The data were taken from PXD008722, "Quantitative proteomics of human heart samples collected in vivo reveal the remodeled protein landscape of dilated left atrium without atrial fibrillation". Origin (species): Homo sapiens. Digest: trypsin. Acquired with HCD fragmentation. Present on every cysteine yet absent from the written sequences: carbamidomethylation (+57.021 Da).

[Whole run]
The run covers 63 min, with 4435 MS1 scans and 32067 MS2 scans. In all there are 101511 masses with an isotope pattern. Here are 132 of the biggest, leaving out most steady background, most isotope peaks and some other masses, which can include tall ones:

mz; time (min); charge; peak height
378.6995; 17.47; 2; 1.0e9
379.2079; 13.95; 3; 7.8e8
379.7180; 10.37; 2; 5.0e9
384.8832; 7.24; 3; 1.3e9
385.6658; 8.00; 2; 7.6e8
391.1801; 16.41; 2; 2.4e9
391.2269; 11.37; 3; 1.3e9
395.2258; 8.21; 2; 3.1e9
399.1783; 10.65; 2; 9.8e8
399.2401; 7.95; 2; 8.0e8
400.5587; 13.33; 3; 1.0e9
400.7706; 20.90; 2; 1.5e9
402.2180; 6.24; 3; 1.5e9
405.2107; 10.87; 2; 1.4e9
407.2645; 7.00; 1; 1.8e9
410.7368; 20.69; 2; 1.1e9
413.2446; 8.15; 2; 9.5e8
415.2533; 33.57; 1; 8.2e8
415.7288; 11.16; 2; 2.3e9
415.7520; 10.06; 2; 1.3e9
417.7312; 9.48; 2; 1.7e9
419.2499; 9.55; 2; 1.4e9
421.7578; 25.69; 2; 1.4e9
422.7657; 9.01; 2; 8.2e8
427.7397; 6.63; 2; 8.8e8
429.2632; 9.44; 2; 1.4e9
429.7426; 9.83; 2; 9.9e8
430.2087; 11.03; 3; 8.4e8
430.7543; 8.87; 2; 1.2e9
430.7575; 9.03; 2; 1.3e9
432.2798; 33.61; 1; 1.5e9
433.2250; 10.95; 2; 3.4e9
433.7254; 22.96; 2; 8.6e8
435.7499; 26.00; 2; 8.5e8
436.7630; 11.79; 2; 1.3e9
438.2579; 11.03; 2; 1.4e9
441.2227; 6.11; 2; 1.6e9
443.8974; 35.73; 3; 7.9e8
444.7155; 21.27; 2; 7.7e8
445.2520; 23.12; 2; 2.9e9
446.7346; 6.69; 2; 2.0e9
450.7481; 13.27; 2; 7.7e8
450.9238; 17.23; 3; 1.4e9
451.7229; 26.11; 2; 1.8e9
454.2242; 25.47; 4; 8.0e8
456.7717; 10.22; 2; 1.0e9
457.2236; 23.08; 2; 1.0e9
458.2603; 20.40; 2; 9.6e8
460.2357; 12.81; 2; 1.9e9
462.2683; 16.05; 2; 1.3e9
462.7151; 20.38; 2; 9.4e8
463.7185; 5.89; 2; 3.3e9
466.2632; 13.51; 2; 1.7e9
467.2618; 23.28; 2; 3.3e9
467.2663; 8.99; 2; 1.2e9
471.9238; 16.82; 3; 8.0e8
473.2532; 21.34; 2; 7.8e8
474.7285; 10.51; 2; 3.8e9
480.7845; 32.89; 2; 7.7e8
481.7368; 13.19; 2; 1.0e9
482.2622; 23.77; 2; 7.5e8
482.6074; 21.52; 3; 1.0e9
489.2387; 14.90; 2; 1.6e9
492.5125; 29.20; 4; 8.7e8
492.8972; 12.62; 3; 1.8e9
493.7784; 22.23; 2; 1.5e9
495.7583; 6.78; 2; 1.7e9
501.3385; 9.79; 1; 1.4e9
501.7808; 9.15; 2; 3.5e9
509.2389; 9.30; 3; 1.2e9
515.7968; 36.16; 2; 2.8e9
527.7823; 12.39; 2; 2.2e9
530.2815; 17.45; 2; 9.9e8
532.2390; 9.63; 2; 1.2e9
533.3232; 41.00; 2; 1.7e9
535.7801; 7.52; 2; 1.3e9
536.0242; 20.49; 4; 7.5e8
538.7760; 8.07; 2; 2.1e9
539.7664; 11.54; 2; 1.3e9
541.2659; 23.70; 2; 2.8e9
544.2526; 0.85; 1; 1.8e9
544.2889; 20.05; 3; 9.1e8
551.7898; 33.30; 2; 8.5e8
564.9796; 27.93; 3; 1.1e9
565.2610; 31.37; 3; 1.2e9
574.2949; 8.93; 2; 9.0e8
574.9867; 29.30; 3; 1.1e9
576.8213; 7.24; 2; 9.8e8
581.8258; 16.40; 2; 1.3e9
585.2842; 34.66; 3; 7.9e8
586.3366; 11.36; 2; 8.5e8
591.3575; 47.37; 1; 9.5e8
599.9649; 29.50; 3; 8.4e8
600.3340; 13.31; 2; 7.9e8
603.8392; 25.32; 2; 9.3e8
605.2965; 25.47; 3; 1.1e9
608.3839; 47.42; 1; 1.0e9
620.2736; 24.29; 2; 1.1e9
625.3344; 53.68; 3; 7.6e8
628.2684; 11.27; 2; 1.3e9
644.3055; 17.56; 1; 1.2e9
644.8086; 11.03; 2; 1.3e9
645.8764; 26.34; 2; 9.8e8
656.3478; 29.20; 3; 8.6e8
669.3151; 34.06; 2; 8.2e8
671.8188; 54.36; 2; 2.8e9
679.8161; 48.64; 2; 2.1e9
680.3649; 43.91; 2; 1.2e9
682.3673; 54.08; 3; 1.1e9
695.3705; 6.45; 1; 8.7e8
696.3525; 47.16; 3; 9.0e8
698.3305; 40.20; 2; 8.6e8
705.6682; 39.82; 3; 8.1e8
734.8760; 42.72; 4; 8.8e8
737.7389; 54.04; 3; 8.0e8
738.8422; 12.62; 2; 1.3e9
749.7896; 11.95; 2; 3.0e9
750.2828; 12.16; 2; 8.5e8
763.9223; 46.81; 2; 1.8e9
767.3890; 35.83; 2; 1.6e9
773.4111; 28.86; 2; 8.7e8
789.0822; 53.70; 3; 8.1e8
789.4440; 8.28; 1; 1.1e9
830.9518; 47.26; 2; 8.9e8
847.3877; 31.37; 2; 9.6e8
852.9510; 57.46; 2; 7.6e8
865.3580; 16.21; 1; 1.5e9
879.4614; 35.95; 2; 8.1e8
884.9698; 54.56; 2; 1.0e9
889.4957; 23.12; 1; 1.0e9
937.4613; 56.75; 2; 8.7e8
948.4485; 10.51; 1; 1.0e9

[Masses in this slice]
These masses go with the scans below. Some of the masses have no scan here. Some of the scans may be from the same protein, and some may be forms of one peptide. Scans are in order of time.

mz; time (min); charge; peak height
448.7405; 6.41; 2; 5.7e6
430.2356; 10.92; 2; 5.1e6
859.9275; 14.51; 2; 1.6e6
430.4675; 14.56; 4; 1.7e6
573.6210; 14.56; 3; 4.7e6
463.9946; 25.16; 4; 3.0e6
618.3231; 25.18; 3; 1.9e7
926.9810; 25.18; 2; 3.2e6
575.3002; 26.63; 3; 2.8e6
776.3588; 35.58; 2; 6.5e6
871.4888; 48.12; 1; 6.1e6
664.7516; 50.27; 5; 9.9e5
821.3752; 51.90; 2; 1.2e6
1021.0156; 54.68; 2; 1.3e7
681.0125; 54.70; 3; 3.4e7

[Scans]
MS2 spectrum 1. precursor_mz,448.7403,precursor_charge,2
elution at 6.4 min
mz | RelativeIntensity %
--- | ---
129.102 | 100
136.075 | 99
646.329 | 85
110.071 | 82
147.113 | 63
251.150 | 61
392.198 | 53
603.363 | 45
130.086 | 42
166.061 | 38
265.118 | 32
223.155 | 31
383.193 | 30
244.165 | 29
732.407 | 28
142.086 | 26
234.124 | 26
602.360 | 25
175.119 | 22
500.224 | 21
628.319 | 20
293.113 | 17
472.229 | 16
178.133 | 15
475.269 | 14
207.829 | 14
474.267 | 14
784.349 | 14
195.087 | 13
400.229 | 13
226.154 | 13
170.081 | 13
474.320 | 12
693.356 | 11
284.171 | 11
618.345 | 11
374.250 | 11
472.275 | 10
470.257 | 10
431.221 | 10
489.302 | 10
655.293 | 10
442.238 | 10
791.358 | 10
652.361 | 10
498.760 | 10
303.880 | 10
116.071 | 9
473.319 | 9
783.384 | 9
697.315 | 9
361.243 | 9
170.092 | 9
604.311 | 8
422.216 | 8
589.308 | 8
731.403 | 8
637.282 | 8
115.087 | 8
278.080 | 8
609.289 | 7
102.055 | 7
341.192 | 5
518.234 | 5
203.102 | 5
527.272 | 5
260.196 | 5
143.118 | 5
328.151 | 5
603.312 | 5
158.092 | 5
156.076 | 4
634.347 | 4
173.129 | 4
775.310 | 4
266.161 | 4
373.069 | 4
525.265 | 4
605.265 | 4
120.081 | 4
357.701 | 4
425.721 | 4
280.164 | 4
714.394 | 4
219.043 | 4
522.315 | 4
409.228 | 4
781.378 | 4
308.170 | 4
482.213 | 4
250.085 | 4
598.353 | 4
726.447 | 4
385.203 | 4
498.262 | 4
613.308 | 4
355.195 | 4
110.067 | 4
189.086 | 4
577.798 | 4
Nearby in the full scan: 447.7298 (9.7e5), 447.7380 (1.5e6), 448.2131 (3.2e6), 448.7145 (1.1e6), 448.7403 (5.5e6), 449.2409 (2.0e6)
Assigned peaks: y1-H2O 129.102; y6 646.329; Imm-H 110.071; y1 147.113; b2 251.150; y7(2+) 392.198; y1-NH3 130.086; a2 223.155; y7-H2O(2+) 383.193; y6-H2O 628.319; y2 284.171; y4 442.238; y7 783.384; y5 589.308; y3 341.192; y2-H2O 266.161; Imm-F 120.081; b3 308.170; b6 613.308
Best match: LHGFTGHK (firm)
Protein: Spermatogenesis-associated protein 20 (SPATA20, Q8TB22)

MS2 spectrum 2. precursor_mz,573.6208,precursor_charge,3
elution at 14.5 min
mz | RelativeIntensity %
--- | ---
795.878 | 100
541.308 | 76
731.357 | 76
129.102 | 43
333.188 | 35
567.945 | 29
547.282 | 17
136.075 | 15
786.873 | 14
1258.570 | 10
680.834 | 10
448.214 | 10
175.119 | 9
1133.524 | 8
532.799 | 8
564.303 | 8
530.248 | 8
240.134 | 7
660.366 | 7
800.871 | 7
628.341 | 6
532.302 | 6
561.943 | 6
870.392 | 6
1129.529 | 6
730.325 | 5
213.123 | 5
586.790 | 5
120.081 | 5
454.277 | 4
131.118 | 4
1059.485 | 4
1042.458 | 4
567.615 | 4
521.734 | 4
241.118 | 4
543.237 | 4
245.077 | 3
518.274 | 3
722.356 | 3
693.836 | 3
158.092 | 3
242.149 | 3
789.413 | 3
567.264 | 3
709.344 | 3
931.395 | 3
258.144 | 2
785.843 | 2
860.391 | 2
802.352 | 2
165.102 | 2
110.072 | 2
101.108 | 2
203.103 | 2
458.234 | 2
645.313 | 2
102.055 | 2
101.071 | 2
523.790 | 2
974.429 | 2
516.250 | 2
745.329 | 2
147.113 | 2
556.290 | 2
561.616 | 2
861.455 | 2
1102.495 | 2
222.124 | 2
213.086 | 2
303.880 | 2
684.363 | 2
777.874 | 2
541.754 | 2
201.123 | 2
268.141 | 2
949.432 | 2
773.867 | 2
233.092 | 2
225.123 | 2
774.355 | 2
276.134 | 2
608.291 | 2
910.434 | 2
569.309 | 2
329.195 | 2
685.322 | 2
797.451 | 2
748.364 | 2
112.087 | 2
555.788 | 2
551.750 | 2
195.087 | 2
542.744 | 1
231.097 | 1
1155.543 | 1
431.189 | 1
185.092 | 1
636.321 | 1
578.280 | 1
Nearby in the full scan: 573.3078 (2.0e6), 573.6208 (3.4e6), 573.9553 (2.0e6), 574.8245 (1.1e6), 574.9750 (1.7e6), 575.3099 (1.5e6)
Assigned peaks: y14(2+) 795.878; y13(2+) 731.357; y3 333.188; parent-NH3(3+) 567.945; y5 547.282; y14-H2O(2+) 786.873; y12(2+) 680.834; y4 448.214; y1 175.119; y10 1133.524; b9(2+) 530.248; b2-H2O 240.134; y6 660.366; b10(2+) 586.790; b9 1059.485; b9-NH3 1042.458; parent-H2O(3+) 567.615; b9-NH3(2+) 521.734; b2-NH3 241.118; b12(2+) 693.836; y1-NH3 158.092; y7 789.413; y10(2+) 567.264; b2 258.144; a1 101.108; internal-ET-CO 203.103; internal-ETAR 458.234; y11(2+) 645.313; Imm-E 102.055; internal-ET-H2O 213.086; y8 949.432; internal-TAR 329.195; b12-NH3(2+) 685.322; Imm-R-NH3 112.087; internal-ET 231.097; b10-NH3 1155.543; y4-NH3 431.189; internal-PS 185.092; b11(2+) 636.321; b10-NH3(2+) 578.280
Best match: KETARPSCEIVDGTR (firm)
Protein: Golgi-specific brefeldin A-resistance guanine nucleotide exchange factor 1 (GBF1, Q92538)

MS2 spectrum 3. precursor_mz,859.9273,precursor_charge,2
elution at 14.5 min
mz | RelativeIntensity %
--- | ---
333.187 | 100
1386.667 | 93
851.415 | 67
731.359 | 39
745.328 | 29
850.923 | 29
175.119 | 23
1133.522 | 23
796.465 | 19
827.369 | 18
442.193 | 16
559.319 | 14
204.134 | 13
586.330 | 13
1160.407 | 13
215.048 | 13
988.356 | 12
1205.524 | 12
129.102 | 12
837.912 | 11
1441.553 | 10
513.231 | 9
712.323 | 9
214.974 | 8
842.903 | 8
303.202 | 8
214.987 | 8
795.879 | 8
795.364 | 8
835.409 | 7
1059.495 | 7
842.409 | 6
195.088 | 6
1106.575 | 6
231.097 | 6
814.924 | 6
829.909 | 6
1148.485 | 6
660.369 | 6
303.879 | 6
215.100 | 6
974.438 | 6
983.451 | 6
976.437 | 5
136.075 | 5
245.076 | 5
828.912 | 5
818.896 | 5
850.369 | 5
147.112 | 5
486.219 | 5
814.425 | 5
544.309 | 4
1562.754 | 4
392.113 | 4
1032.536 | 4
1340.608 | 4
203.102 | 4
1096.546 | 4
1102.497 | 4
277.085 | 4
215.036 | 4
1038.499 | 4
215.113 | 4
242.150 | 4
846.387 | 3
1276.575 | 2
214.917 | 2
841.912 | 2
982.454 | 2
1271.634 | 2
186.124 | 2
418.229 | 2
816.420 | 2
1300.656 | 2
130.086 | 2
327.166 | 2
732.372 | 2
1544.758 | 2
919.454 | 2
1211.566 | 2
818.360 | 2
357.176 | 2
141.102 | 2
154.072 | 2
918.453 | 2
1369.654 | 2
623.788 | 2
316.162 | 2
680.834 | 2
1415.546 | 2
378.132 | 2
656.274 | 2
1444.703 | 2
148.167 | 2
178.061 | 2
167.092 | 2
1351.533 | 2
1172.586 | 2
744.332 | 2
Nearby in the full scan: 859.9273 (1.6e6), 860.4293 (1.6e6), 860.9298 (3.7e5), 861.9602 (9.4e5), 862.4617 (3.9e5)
The same neutral mass as scan 2, at another charge and at about the same time. Shared peaks include that scan's b9, y1, y3, y6, y10, y12(2+), y13(2+) and y14(2+).
Assigned peaks: y3 333.187; b12 1386.667; parent-NH3(2+) 851.415; y13(2+) 731.359; parent-H2O(2+) 850.923; y1 175.119; y10 1133.522; b5 586.330; y14(2+) 795.879; b9 1059.495; internal-ET 231.097; y6 660.369; internal-VD 215.100; internal-ET-CO 203.102; b11 1271.634; y3-NH3 316.162; y12(2+) 680.834
Best match: KETARPSCEIVDGTR (firm)
Protein: Golgi-specific brefeldin A-resistance guanine nucleotide exchange factor 1 (GBF1, Q92538)

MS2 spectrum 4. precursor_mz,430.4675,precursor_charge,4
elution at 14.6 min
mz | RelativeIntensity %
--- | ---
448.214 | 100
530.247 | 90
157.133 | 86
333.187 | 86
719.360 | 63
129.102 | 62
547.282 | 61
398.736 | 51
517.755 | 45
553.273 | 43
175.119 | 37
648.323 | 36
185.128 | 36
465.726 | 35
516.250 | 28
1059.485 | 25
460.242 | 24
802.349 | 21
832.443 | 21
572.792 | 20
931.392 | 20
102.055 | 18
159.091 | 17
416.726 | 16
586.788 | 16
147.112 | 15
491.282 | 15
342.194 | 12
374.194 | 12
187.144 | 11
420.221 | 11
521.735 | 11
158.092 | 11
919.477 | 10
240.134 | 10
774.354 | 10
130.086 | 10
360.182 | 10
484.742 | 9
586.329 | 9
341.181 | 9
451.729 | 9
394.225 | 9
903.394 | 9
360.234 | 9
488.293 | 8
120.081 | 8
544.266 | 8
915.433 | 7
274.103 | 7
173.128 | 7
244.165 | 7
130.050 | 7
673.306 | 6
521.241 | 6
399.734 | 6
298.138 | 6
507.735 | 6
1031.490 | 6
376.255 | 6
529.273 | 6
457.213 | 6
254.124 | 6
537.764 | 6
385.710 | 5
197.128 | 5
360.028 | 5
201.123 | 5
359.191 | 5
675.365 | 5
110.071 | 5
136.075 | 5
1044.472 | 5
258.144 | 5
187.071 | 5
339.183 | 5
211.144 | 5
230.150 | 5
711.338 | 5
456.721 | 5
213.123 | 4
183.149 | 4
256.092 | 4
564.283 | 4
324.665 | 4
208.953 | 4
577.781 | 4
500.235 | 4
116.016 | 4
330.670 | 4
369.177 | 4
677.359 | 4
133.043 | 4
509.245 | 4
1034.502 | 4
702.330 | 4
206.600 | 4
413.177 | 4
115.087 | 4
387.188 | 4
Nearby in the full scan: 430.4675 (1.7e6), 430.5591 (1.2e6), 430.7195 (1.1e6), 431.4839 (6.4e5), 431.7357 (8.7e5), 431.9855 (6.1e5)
The same neutral mass as scan 2, in a different charge state and at about the same time. Shared peaks include scan 2's b2, b9, b9(2+), b10(2+), y1, y3, y4 and y5.
Assigned peaks: y4 448.214; b9(2+) 530.247; y3 333.187; y5 547.282; y1 175.119; b8(2+) 465.726; b9 1059.485; Imm-E 102.055; b10(2+) 586.788; b6(2+) 342.194; b9-NH3(2+) 521.735; y1-NH3 158.092; b2-H2O 240.134; b5 586.329; b3-H2O 341.181; internal-DGT 274.103; b9-H2O(2+) 521.241; a9 1031.490; y5-H2O 529.273; b8-NH3(2+) 457.213; b7(2+) 385.710; b3 359.191; b2 258.144; a2 230.150; b8-H2O(2+) 456.721; internal-DGT-H2O 256.092; b10-H2O(2+) 577.781; Imm-C(cam) 133.043
Best match: KETARPSCEIVDGTR (firm)
Protein: Golgi-specific brefeldin A-resistance guanine nucleotide exchange factor 1 (GBF1, Q92538)

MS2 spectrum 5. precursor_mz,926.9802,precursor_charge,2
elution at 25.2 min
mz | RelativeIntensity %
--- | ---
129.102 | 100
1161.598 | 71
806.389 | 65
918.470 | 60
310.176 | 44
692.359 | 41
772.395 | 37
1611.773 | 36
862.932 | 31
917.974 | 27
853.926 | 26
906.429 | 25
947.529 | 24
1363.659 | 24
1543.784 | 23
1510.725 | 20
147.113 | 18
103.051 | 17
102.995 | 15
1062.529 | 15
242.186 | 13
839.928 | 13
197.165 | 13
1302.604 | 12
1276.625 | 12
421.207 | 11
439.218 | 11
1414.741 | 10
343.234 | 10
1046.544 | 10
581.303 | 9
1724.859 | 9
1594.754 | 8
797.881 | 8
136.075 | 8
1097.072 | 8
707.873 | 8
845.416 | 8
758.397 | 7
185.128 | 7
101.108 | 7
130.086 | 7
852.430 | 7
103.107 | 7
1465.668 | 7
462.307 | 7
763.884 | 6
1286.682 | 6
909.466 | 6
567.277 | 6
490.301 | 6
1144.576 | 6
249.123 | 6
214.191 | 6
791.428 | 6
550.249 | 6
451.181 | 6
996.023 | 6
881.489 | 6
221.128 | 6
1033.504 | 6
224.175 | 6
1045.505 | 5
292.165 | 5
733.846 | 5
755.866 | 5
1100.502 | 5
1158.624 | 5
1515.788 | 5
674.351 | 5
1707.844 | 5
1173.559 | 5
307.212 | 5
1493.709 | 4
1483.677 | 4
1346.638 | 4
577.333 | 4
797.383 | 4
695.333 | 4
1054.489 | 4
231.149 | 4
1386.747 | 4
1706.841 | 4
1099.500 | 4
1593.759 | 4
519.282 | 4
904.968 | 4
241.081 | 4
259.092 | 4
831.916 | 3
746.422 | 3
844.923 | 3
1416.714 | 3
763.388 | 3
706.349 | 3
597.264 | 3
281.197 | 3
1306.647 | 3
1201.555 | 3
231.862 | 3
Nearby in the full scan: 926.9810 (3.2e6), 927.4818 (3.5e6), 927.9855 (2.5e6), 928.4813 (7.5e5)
Assigned peaks: y1-H2O 129.102; y9 1161.598; y13(2+) 806.389; parent-NH3(2+) 918.470; y2 310.176; b6 692.359; b13(2+) 772.395; y13 1611.773; y14(2+) 862.932; parent-H2O(2+) 917.974; b14(2+) 853.926; y7 906.429; b8 947.529; y11 1363.659; b13 1543.784; y12 1510.725; y1 147.113; y8 1062.529; b2 242.186; y10 1276.625; y3-H2O 421.207; y3 439.218; b12 1414.741; b3 343.234; y9(2+) 581.303; y14 1724.859; y13-NH3 1594.754; y13-NH3(2+) 797.881; Imm-Y 136.075; b12(2+) 707.873; b14-NH3(2+) 845.416; a1 101.108; y1-NH3 130.086; a4 462.307; b13-NH3(2+) 763.884; b11 1286.682; y4 567.277; b4 490.301; y9-NH3 1144.576; internal-TF 249.123; a2 214.191; b7 791.428; y4-NH3 550.249; internal-TFSD 451.181; internal-TF-CO 221.128; b2-H2O 224.175; y8-NH3 1045.505; y2-H2O 292.165; y12(2+) 755.866; b10 1158.624; a13 1515.788; b6-H2O 674.351; y14-NH3 1707.844; y12-NH3 1493.709; y11-NH3 1346.638; b5 577.333; y13-H2O(2+) 797.383; y5 695.333; a12 1386.747; b14 1706.841; y13-H2O 1593.759; b14-H2O(2+) 844.923; b13-H2O(2+) 763.388; internal-PNQQE 597.264
Best match: KITFSDVRPNQQEYK (firm)
Protein: Myopalladin (MYPN, Q86TC9)

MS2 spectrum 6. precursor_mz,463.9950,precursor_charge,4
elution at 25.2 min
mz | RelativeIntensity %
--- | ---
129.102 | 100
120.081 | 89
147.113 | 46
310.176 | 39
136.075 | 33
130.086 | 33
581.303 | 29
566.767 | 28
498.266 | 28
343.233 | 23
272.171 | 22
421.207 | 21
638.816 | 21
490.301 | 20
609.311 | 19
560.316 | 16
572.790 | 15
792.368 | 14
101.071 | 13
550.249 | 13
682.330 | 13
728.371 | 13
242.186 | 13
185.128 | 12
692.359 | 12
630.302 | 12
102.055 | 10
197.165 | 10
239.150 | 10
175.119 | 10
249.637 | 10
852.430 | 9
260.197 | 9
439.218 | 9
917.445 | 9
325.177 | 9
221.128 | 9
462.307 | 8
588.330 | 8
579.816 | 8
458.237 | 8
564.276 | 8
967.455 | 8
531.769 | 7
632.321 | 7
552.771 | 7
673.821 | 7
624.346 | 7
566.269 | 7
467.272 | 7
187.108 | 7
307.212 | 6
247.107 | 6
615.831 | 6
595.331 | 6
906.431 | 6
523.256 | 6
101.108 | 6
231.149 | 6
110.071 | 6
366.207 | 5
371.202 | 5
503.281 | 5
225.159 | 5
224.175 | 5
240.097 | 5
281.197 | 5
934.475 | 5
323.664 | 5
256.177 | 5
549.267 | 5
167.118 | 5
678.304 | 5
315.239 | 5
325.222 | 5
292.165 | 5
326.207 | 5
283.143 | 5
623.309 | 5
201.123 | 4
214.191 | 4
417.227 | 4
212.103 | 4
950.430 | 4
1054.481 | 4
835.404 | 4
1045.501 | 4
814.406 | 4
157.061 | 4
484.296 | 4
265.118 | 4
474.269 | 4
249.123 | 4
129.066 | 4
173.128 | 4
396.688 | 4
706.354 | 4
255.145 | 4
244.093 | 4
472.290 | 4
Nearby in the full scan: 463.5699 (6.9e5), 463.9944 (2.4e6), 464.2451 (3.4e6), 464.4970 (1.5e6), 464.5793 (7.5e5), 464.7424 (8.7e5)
Same neutral mass as scan 5, in a different charge state and at about the same time. Shared peaks include that scan's b3, b4, b6, y1, y2, y3, y7 and y9(2+).
Assigned peaks: y1-H2O 129.102; Imm-F 120.081; y1 147.113; y2 310.176; Imm-Y 136.075; y1-NH3 130.086; y9(2+) 581.303; b3 343.233; y3-H2O 421.207; y10(2+) 638.816; b4 490.301; y9-NH3(2+) 572.790; Imm-Q 101.071; y4-NH3 550.249; y11(2+) 682.330; b2 242.186; b6 692.359; y10-NH3(2+) 630.302; Imm-E 102.055; y3 439.218; internal-TF-CO 221.128; a4 462.307; b10(2+) 579.816; internal-SDVR 458.237; y8(2+) 531.769; y11-NH3(2+) 673.821; internal-VRPN 467.272; y7 906.431; y8-NH3(2+) 523.256; a1 101.108; internal-DVR 371.202; b2-NH3 225.159; b2-H2O 224.175; internal-VR 256.177; y4-H2O 549.267; y5-NH3 678.304; a3 315.239; b3-H2O 325.222; y2-H2O 292.165; b3-NH3 326.207; a2 214.191; internal-PN 212.103; y8-NH3 1045.501; b8(2+) 474.269; internal-TF 249.123; b4-H2O 472.290
Best match: KITFSDVRPNQQEYK (firm)
Protein: Myopalladin (MYPN, Q86TC9)

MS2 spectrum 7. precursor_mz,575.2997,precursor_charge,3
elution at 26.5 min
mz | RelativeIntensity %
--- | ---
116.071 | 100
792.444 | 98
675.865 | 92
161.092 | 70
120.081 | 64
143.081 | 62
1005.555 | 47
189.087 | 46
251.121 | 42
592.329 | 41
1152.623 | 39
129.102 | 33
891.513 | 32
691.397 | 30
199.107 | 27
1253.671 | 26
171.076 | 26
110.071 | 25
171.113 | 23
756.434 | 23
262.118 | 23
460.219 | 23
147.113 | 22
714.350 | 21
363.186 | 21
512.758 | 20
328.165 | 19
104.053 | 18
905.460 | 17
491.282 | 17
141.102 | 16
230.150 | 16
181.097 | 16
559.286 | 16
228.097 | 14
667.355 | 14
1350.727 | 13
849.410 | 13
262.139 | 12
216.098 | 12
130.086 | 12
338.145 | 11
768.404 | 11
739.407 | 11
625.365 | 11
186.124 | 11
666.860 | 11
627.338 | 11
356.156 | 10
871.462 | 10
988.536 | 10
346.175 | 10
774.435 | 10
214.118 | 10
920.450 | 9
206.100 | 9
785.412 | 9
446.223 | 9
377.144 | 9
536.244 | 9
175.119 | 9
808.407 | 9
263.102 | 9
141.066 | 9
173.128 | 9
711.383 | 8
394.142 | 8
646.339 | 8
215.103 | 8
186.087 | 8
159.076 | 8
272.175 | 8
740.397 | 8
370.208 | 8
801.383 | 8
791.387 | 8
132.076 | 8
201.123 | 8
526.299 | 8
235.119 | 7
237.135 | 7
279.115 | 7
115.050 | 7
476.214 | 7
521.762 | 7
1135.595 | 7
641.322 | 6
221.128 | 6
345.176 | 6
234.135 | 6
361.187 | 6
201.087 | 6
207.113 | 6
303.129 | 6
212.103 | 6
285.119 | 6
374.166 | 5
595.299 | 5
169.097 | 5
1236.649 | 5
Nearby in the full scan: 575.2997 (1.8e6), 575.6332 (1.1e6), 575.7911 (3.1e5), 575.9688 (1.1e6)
Assigned peaks: y7 792.444; y12(2+) 675.865; a2 161.092; Imm-F 120.081; y9 1005.555; b2 189.087; y5 592.329; y10 1152.623; y1-H2O 129.102; y8 891.513; y6 691.397; internal-PT 199.107; y11 1253.671; b2-H2O 171.076; internal-PT-CO 171.113; internal-FN 262.118; internal-PTFN 460.219; y1 147.113; y3 363.186; internal-PTF-H2O 328.165; y4 491.282; internal-AP-CO 141.102; internal-TK 230.150; internal-PT-H2O 181.097; internal-PTFNV 559.286; b3-H2O 228.097; y12-NH3(2+) 667.355; y12 1350.727; y2 262.139; internal-TGG 216.098; y1-NH3 130.086; y15(2+) 768.404; internal-NV-CO 186.124; y12-H2O(2+) 666.860; y11(2+) 627.338; b5-H2O 356.156; y9-NH3 988.536; internal-PTF 346.175; y7-H2O 774.435; internal-NV 214.118; internal-TKTD 446.223; internal-TG-H2O 141.066; internal-VT-CO 173.128; y13(2+) 711.383; internal-GGA 186.087; internal-TG 159.076; internal-VT 201.123; internal-GG 115.050; y10-NH3 1135.595; y3-H2O 345.176; internal-FNV 361.187; b4 303.129; b4-H2O 285.119; b5 374.166; internal-AP 169.097; y11-NH3 1236.649
Best match: STGGAPTFNVTVTKTDK (firm)
Protein: Profilin-1 (PFN1, P07737)

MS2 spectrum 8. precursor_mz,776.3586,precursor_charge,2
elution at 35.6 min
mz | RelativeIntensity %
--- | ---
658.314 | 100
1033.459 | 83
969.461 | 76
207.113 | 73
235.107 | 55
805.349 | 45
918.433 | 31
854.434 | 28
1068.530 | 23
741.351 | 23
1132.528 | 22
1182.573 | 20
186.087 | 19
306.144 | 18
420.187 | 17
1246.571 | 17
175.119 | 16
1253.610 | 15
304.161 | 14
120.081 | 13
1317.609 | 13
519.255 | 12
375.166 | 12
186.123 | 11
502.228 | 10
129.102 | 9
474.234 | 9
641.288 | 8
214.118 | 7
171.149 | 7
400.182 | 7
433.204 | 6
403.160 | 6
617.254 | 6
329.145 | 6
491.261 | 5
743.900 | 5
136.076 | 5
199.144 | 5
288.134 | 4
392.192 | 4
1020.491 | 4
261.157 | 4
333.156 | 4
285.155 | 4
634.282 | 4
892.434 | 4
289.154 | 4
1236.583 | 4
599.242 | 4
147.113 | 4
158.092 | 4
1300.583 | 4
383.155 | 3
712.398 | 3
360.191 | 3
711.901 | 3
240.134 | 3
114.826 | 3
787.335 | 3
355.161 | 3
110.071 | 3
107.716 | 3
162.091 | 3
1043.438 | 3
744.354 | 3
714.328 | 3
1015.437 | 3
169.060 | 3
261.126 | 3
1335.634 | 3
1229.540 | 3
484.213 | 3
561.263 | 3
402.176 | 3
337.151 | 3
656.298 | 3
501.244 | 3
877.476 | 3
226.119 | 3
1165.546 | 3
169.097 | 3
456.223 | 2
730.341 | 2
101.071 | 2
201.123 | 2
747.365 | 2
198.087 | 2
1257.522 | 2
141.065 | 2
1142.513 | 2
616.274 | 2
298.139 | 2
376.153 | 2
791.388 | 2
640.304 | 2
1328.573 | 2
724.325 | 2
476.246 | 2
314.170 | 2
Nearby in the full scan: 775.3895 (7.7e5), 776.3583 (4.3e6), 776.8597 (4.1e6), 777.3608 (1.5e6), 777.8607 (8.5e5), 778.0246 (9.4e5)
Assigned peaks: y5 658.314; y8 1033.459; y8-CH4SO 969.461; a2 207.113; b2 235.107; y6 805.349; y7 918.433; y7-CH4SO 854.434; y9-CH4SO 1068.530; y6-CH4SO 741.351; y9 1132.528; y10-CH4SO 1182.573; internal-AN 186.087; b3 306.144; b4 420.187; y10 1246.571; y1 175.119; y11-CH4SO 1253.610; y2 304.161; Imm-F 120.081; y11 1317.609; b5 519.255; internal-NV-CO 186.123; b5-NH3 502.228; y5-NH3 641.288; internal-NV 214.118; internal-ANVD 400.182; y3 433.204; b4-NH3 403.160; b6-NH3 617.254; internal-NVD 329.145; a5 491.261; b3-H2O 288.134; a4 392.192; internal-FAN 333.156; internal-ANV 285.155; b6 634.282; y1-NH3 158.092; y11-NH3 1300.583; y6-H2O 787.335; internal-PQE 355.161; parent-CH4SO(2+) 744.354; internal-IM[Oxidation] 261.126; y10-NH3 1229.540; y4 561.263; b4-H2O 402.176; internal-PQE-H2O 337.151; b5-H2O 501.244; internal-PQ 226.119; b7-NH3 730.341; Imm-Q 101.071; b7 747.365; b6-H2O 616.274; internal-DIM[Oxidation] 376.153; y5-H2O 640.304; y12-NH3(2+) 724.325
Best match: SFANVDIM[Oxidation]PQEER (firm)
Protein: Isoform 6 of Titin (TTN, Q8WZ42-6)

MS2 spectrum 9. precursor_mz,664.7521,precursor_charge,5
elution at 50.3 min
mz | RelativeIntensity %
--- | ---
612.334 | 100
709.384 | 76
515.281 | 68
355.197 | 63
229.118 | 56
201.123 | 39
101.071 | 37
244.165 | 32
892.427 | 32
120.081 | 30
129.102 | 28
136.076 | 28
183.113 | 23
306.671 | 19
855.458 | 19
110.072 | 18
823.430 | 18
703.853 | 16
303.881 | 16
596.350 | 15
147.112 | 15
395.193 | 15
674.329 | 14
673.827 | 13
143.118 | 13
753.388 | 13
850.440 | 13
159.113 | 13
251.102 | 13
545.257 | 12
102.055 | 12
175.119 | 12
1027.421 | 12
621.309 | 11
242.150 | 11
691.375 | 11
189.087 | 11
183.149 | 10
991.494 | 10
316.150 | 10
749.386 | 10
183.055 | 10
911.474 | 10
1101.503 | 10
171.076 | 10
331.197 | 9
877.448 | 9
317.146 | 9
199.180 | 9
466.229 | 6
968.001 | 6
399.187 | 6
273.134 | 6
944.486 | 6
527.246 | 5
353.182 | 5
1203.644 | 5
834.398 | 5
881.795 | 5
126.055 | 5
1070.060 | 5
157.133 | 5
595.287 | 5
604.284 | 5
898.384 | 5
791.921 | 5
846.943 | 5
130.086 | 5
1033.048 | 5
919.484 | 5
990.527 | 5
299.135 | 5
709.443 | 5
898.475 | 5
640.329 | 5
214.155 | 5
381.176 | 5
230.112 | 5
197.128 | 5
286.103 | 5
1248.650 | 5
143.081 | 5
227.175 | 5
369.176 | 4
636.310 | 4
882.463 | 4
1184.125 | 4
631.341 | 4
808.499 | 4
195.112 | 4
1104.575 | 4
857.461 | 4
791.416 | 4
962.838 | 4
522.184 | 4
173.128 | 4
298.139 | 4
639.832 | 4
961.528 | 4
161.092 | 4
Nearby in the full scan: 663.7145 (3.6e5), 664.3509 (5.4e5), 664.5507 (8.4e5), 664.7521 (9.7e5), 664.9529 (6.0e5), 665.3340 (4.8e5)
Assigned peaks: y6 612.334; y7 709.384; y5 515.281; y7(2+) 355.197; b2 229.118; a2 201.123; Imm-Q 101.071; y2 244.165; y1-H2O 129.102; y6(2+) 306.671; Imm-H 110.072; y8 823.430; b12(2+) 703.853; y1 147.112; b13(2+) 753.388; y15(2+) 850.440; b5 545.257; Imm-E 102.055; internal-QL 242.150; y7-H2O 691.375; internal-ST 189.087; b3 316.150; internal-ST-H2O 171.076; y3 331.197; internal-STQ 317.146; internal-LL-CO 199.180; internal-PPPSS 466.229; b4-H2O 399.187; b5-H2O 527.246; y1-NH3 130.086; internal-STQ-H2O 299.135; y16-NH3(2+) 898.475; b6-H2O 640.329; internal-QL-CO 214.155; internal-TQ 230.112; internal-LL 227.175; internal-PPSS 369.176; b20(2+) 1184.125; internal-PP 195.112; b15-H2O(2+) 857.461; b3-H2O 298.139; internal-ST-CO 161.092
Best match: LDSTQLQQLHNQVLLEQHQLQNPPPSSPK selected as M+2 (firm)
Protein: Myopalladin (MYPN, Q86TC9)

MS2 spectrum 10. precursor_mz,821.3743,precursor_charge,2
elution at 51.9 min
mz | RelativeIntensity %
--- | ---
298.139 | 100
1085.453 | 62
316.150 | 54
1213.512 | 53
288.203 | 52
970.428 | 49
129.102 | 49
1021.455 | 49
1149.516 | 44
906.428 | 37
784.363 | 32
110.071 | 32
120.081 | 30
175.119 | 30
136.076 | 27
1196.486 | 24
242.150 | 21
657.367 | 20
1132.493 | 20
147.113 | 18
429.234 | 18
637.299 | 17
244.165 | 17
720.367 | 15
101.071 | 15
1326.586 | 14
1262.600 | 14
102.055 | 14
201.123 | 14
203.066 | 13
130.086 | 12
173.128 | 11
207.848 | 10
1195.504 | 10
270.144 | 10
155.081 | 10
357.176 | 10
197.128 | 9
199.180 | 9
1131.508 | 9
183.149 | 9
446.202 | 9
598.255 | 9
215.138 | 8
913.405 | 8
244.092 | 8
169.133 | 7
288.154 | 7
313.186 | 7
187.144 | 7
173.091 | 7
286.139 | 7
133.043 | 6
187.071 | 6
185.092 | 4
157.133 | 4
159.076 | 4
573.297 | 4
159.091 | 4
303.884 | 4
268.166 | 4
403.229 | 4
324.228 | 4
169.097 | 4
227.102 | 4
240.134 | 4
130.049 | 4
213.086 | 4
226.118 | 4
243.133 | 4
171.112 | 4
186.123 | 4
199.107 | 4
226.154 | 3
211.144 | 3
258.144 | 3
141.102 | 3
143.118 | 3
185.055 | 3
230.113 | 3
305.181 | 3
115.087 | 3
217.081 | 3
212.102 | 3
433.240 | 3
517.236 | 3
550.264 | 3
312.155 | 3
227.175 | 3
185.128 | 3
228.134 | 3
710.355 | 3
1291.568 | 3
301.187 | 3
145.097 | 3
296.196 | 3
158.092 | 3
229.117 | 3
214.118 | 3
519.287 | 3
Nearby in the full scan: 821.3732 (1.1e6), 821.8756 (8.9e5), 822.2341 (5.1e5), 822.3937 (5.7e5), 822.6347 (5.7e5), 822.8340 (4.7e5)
Assigned peaks: b3-H2O 298.139; y9 1085.453; b3 316.150; y10 1213.512; y2 288.203; y8 970.428; y9-CH4SO 1021.455; y10-CH4SO 1149.516; y8-CH4SO 906.428; y6 784.363; Imm-F 120.081; y1 175.119; y10-NH3 1196.486; internal-LQ 242.150; b4 429.234; y5 637.299; y6-CH4SO 720.367; Imm-Q 101.071; y11 1326.586; y11-CH4SO 1262.600; Imm-E 102.055; internal-SL 201.123; b2 203.066; internal-SL-CO 173.128; y10-H2O 1195.504; internal-LQD 357.176; internal-LL-CO 199.180; y10-H2O(2+) 598.255; y7 913.405; internal-QD 244.092; a3 288.154; internal-GE 187.071; internal-GE-CO 159.076; y5-CH4SO 573.297; y3 403.229; b2-H2O 185.055; y4 550.264; internal-LL 227.175; y1-NH3 158.092; internal-DL 229.117
Best match: DSLLQDGEFSM[Oxidation]DLR (firm)
Protein: Profilin-1 (PFN1, P07737)

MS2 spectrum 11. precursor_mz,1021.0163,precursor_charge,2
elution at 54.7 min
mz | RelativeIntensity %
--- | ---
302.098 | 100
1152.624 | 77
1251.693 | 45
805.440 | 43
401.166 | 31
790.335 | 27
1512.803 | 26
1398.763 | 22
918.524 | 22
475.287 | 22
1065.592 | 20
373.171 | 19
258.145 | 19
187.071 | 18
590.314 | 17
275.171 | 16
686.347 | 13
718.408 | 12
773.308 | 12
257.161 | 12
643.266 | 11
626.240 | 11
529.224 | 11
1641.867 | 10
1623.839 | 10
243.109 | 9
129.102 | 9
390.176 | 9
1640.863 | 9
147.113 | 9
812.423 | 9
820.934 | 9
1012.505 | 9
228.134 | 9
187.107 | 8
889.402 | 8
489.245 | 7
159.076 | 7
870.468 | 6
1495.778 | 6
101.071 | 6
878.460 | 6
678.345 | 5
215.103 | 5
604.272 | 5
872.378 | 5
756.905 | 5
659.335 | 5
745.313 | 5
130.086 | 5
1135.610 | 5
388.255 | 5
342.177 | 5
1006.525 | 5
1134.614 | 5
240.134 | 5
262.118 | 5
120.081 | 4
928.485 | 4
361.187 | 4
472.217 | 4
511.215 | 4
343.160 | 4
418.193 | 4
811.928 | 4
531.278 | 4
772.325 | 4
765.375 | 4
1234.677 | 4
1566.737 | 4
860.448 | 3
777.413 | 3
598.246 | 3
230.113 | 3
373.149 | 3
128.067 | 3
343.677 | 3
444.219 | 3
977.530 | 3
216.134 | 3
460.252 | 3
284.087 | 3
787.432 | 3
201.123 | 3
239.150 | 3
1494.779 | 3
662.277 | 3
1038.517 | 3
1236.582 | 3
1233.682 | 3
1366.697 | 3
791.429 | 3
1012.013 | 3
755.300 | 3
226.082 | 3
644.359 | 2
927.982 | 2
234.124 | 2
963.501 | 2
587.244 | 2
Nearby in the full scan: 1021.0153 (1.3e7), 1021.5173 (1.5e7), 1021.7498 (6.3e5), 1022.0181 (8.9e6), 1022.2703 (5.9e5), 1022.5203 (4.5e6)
Assigned peaks: b3 302.098; y10 1152.624; y11 1251.693; y7 805.440; b4 401.166; b7 790.335; y13 1512.803; y12 1398.763; y8 918.524; y4 475.287; y9 1065.592; a4 373.171; y2-NH3 258.145; b2 187.071; y5 590.314; y2 275.171; y6 718.408; b7-NH3 773.308; y2-H2O 257.161; b6 643.266; b6-NH3 626.240; b5 529.224; y14 isotope 1641.867; y14-NH3 1623.839; internal-QN 243.109; y1-H2O 129.102; internal-QNF 390.176; y14 1640.863; y1 147.113; y14-NH3(2+) 812.423; y14(2+) 820.934; parent-NH3(2+) 1012.505; internal-VQ 228.134; internal-VS 187.107; b8 889.402; internal-VQNF 489.245; a2 159.076; y15(2+) 870.468; y13-NH3 1495.778; Imm-Q 101.071; internal-DV 215.103; b8-NH3 872.378; y13(2+) 756.905; y1-NH3 130.086; y10-H2O isotope 1135.610; y3 388.255; internal-VQN 342.177; y10-H2O 1134.614; internal-NF 262.118; Imm-F 120.081; y16(2+) isotope 928.485; internal-NFV 361.187; b5-H2O 511.215; internal-DVQ 343.160; internal-SKDS 418.193; y14-H2O(2+) 811.928; b7-H2O 772.325; y11-H2O isotope 1234.677; b14 1566.737; internal-SK 216.134; b3-H2O 284.087; y7-H2O 787.432; internal-IS 201.123; y13-H2O 1494.779; b11 1236.582; y11-H2O 1233.682; parent-H2O(2+) 1012.013; y16(2+) 927.982; internal-NF-CO 234.124; y17(2+) 963.501
Best match: DADVQNFVSFISKDSIQK (firm)
Protein: Enoyl-CoA delta isomerase 1, mitochondrial (ECI1, P42126)

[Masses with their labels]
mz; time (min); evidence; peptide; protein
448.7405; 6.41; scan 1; LHGFTGHK; SPATA20
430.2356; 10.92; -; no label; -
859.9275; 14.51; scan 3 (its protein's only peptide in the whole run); KETARPSCEIVDGTR; GBF1 (rests on one peptide)
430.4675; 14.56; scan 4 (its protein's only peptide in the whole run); KETARPSCEIVDGTR; GBF1 (rests on one peptide)
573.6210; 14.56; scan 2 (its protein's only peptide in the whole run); KETARPSCEIVDGTR; GBF1 (rests on one peptide)
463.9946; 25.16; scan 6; KITFSDVRPNQQEYK; MYPN
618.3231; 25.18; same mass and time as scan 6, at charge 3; KITFSDVRPNQQEYK; MYPN
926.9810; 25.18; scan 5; KITFSDVRPNQQEYK; MYPN
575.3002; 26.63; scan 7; STGGAPTFNVTVTKTDK; PFN1
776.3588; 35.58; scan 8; SFANVDIM[Oxidation]PQEER; TTN
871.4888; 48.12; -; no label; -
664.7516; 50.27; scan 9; LDSTQLQQLHNQVLLEQHQLQNPPPSSPK selected as M+2; MYPN
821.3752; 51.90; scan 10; DSLLQDGEFSM[Oxidation]DLR; PFN1
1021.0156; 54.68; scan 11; DADVQNFVSFISKDSIQK; ECI1
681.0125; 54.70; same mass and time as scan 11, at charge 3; DADVQNFVSFISKDSIQK; ECI1

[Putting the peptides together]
- Scans 5, 6 and 9: 2 peptides of Myopalladin (MYPN, Q86TC9). These scans cover residues 658-686 and 890-904 of its 1320 residues.
- Scans 7 and 10: 2 peptides of Profilin-1 (PFN1, P07737). These scans cover residues 76-89 and 92-108 of its 140 residues.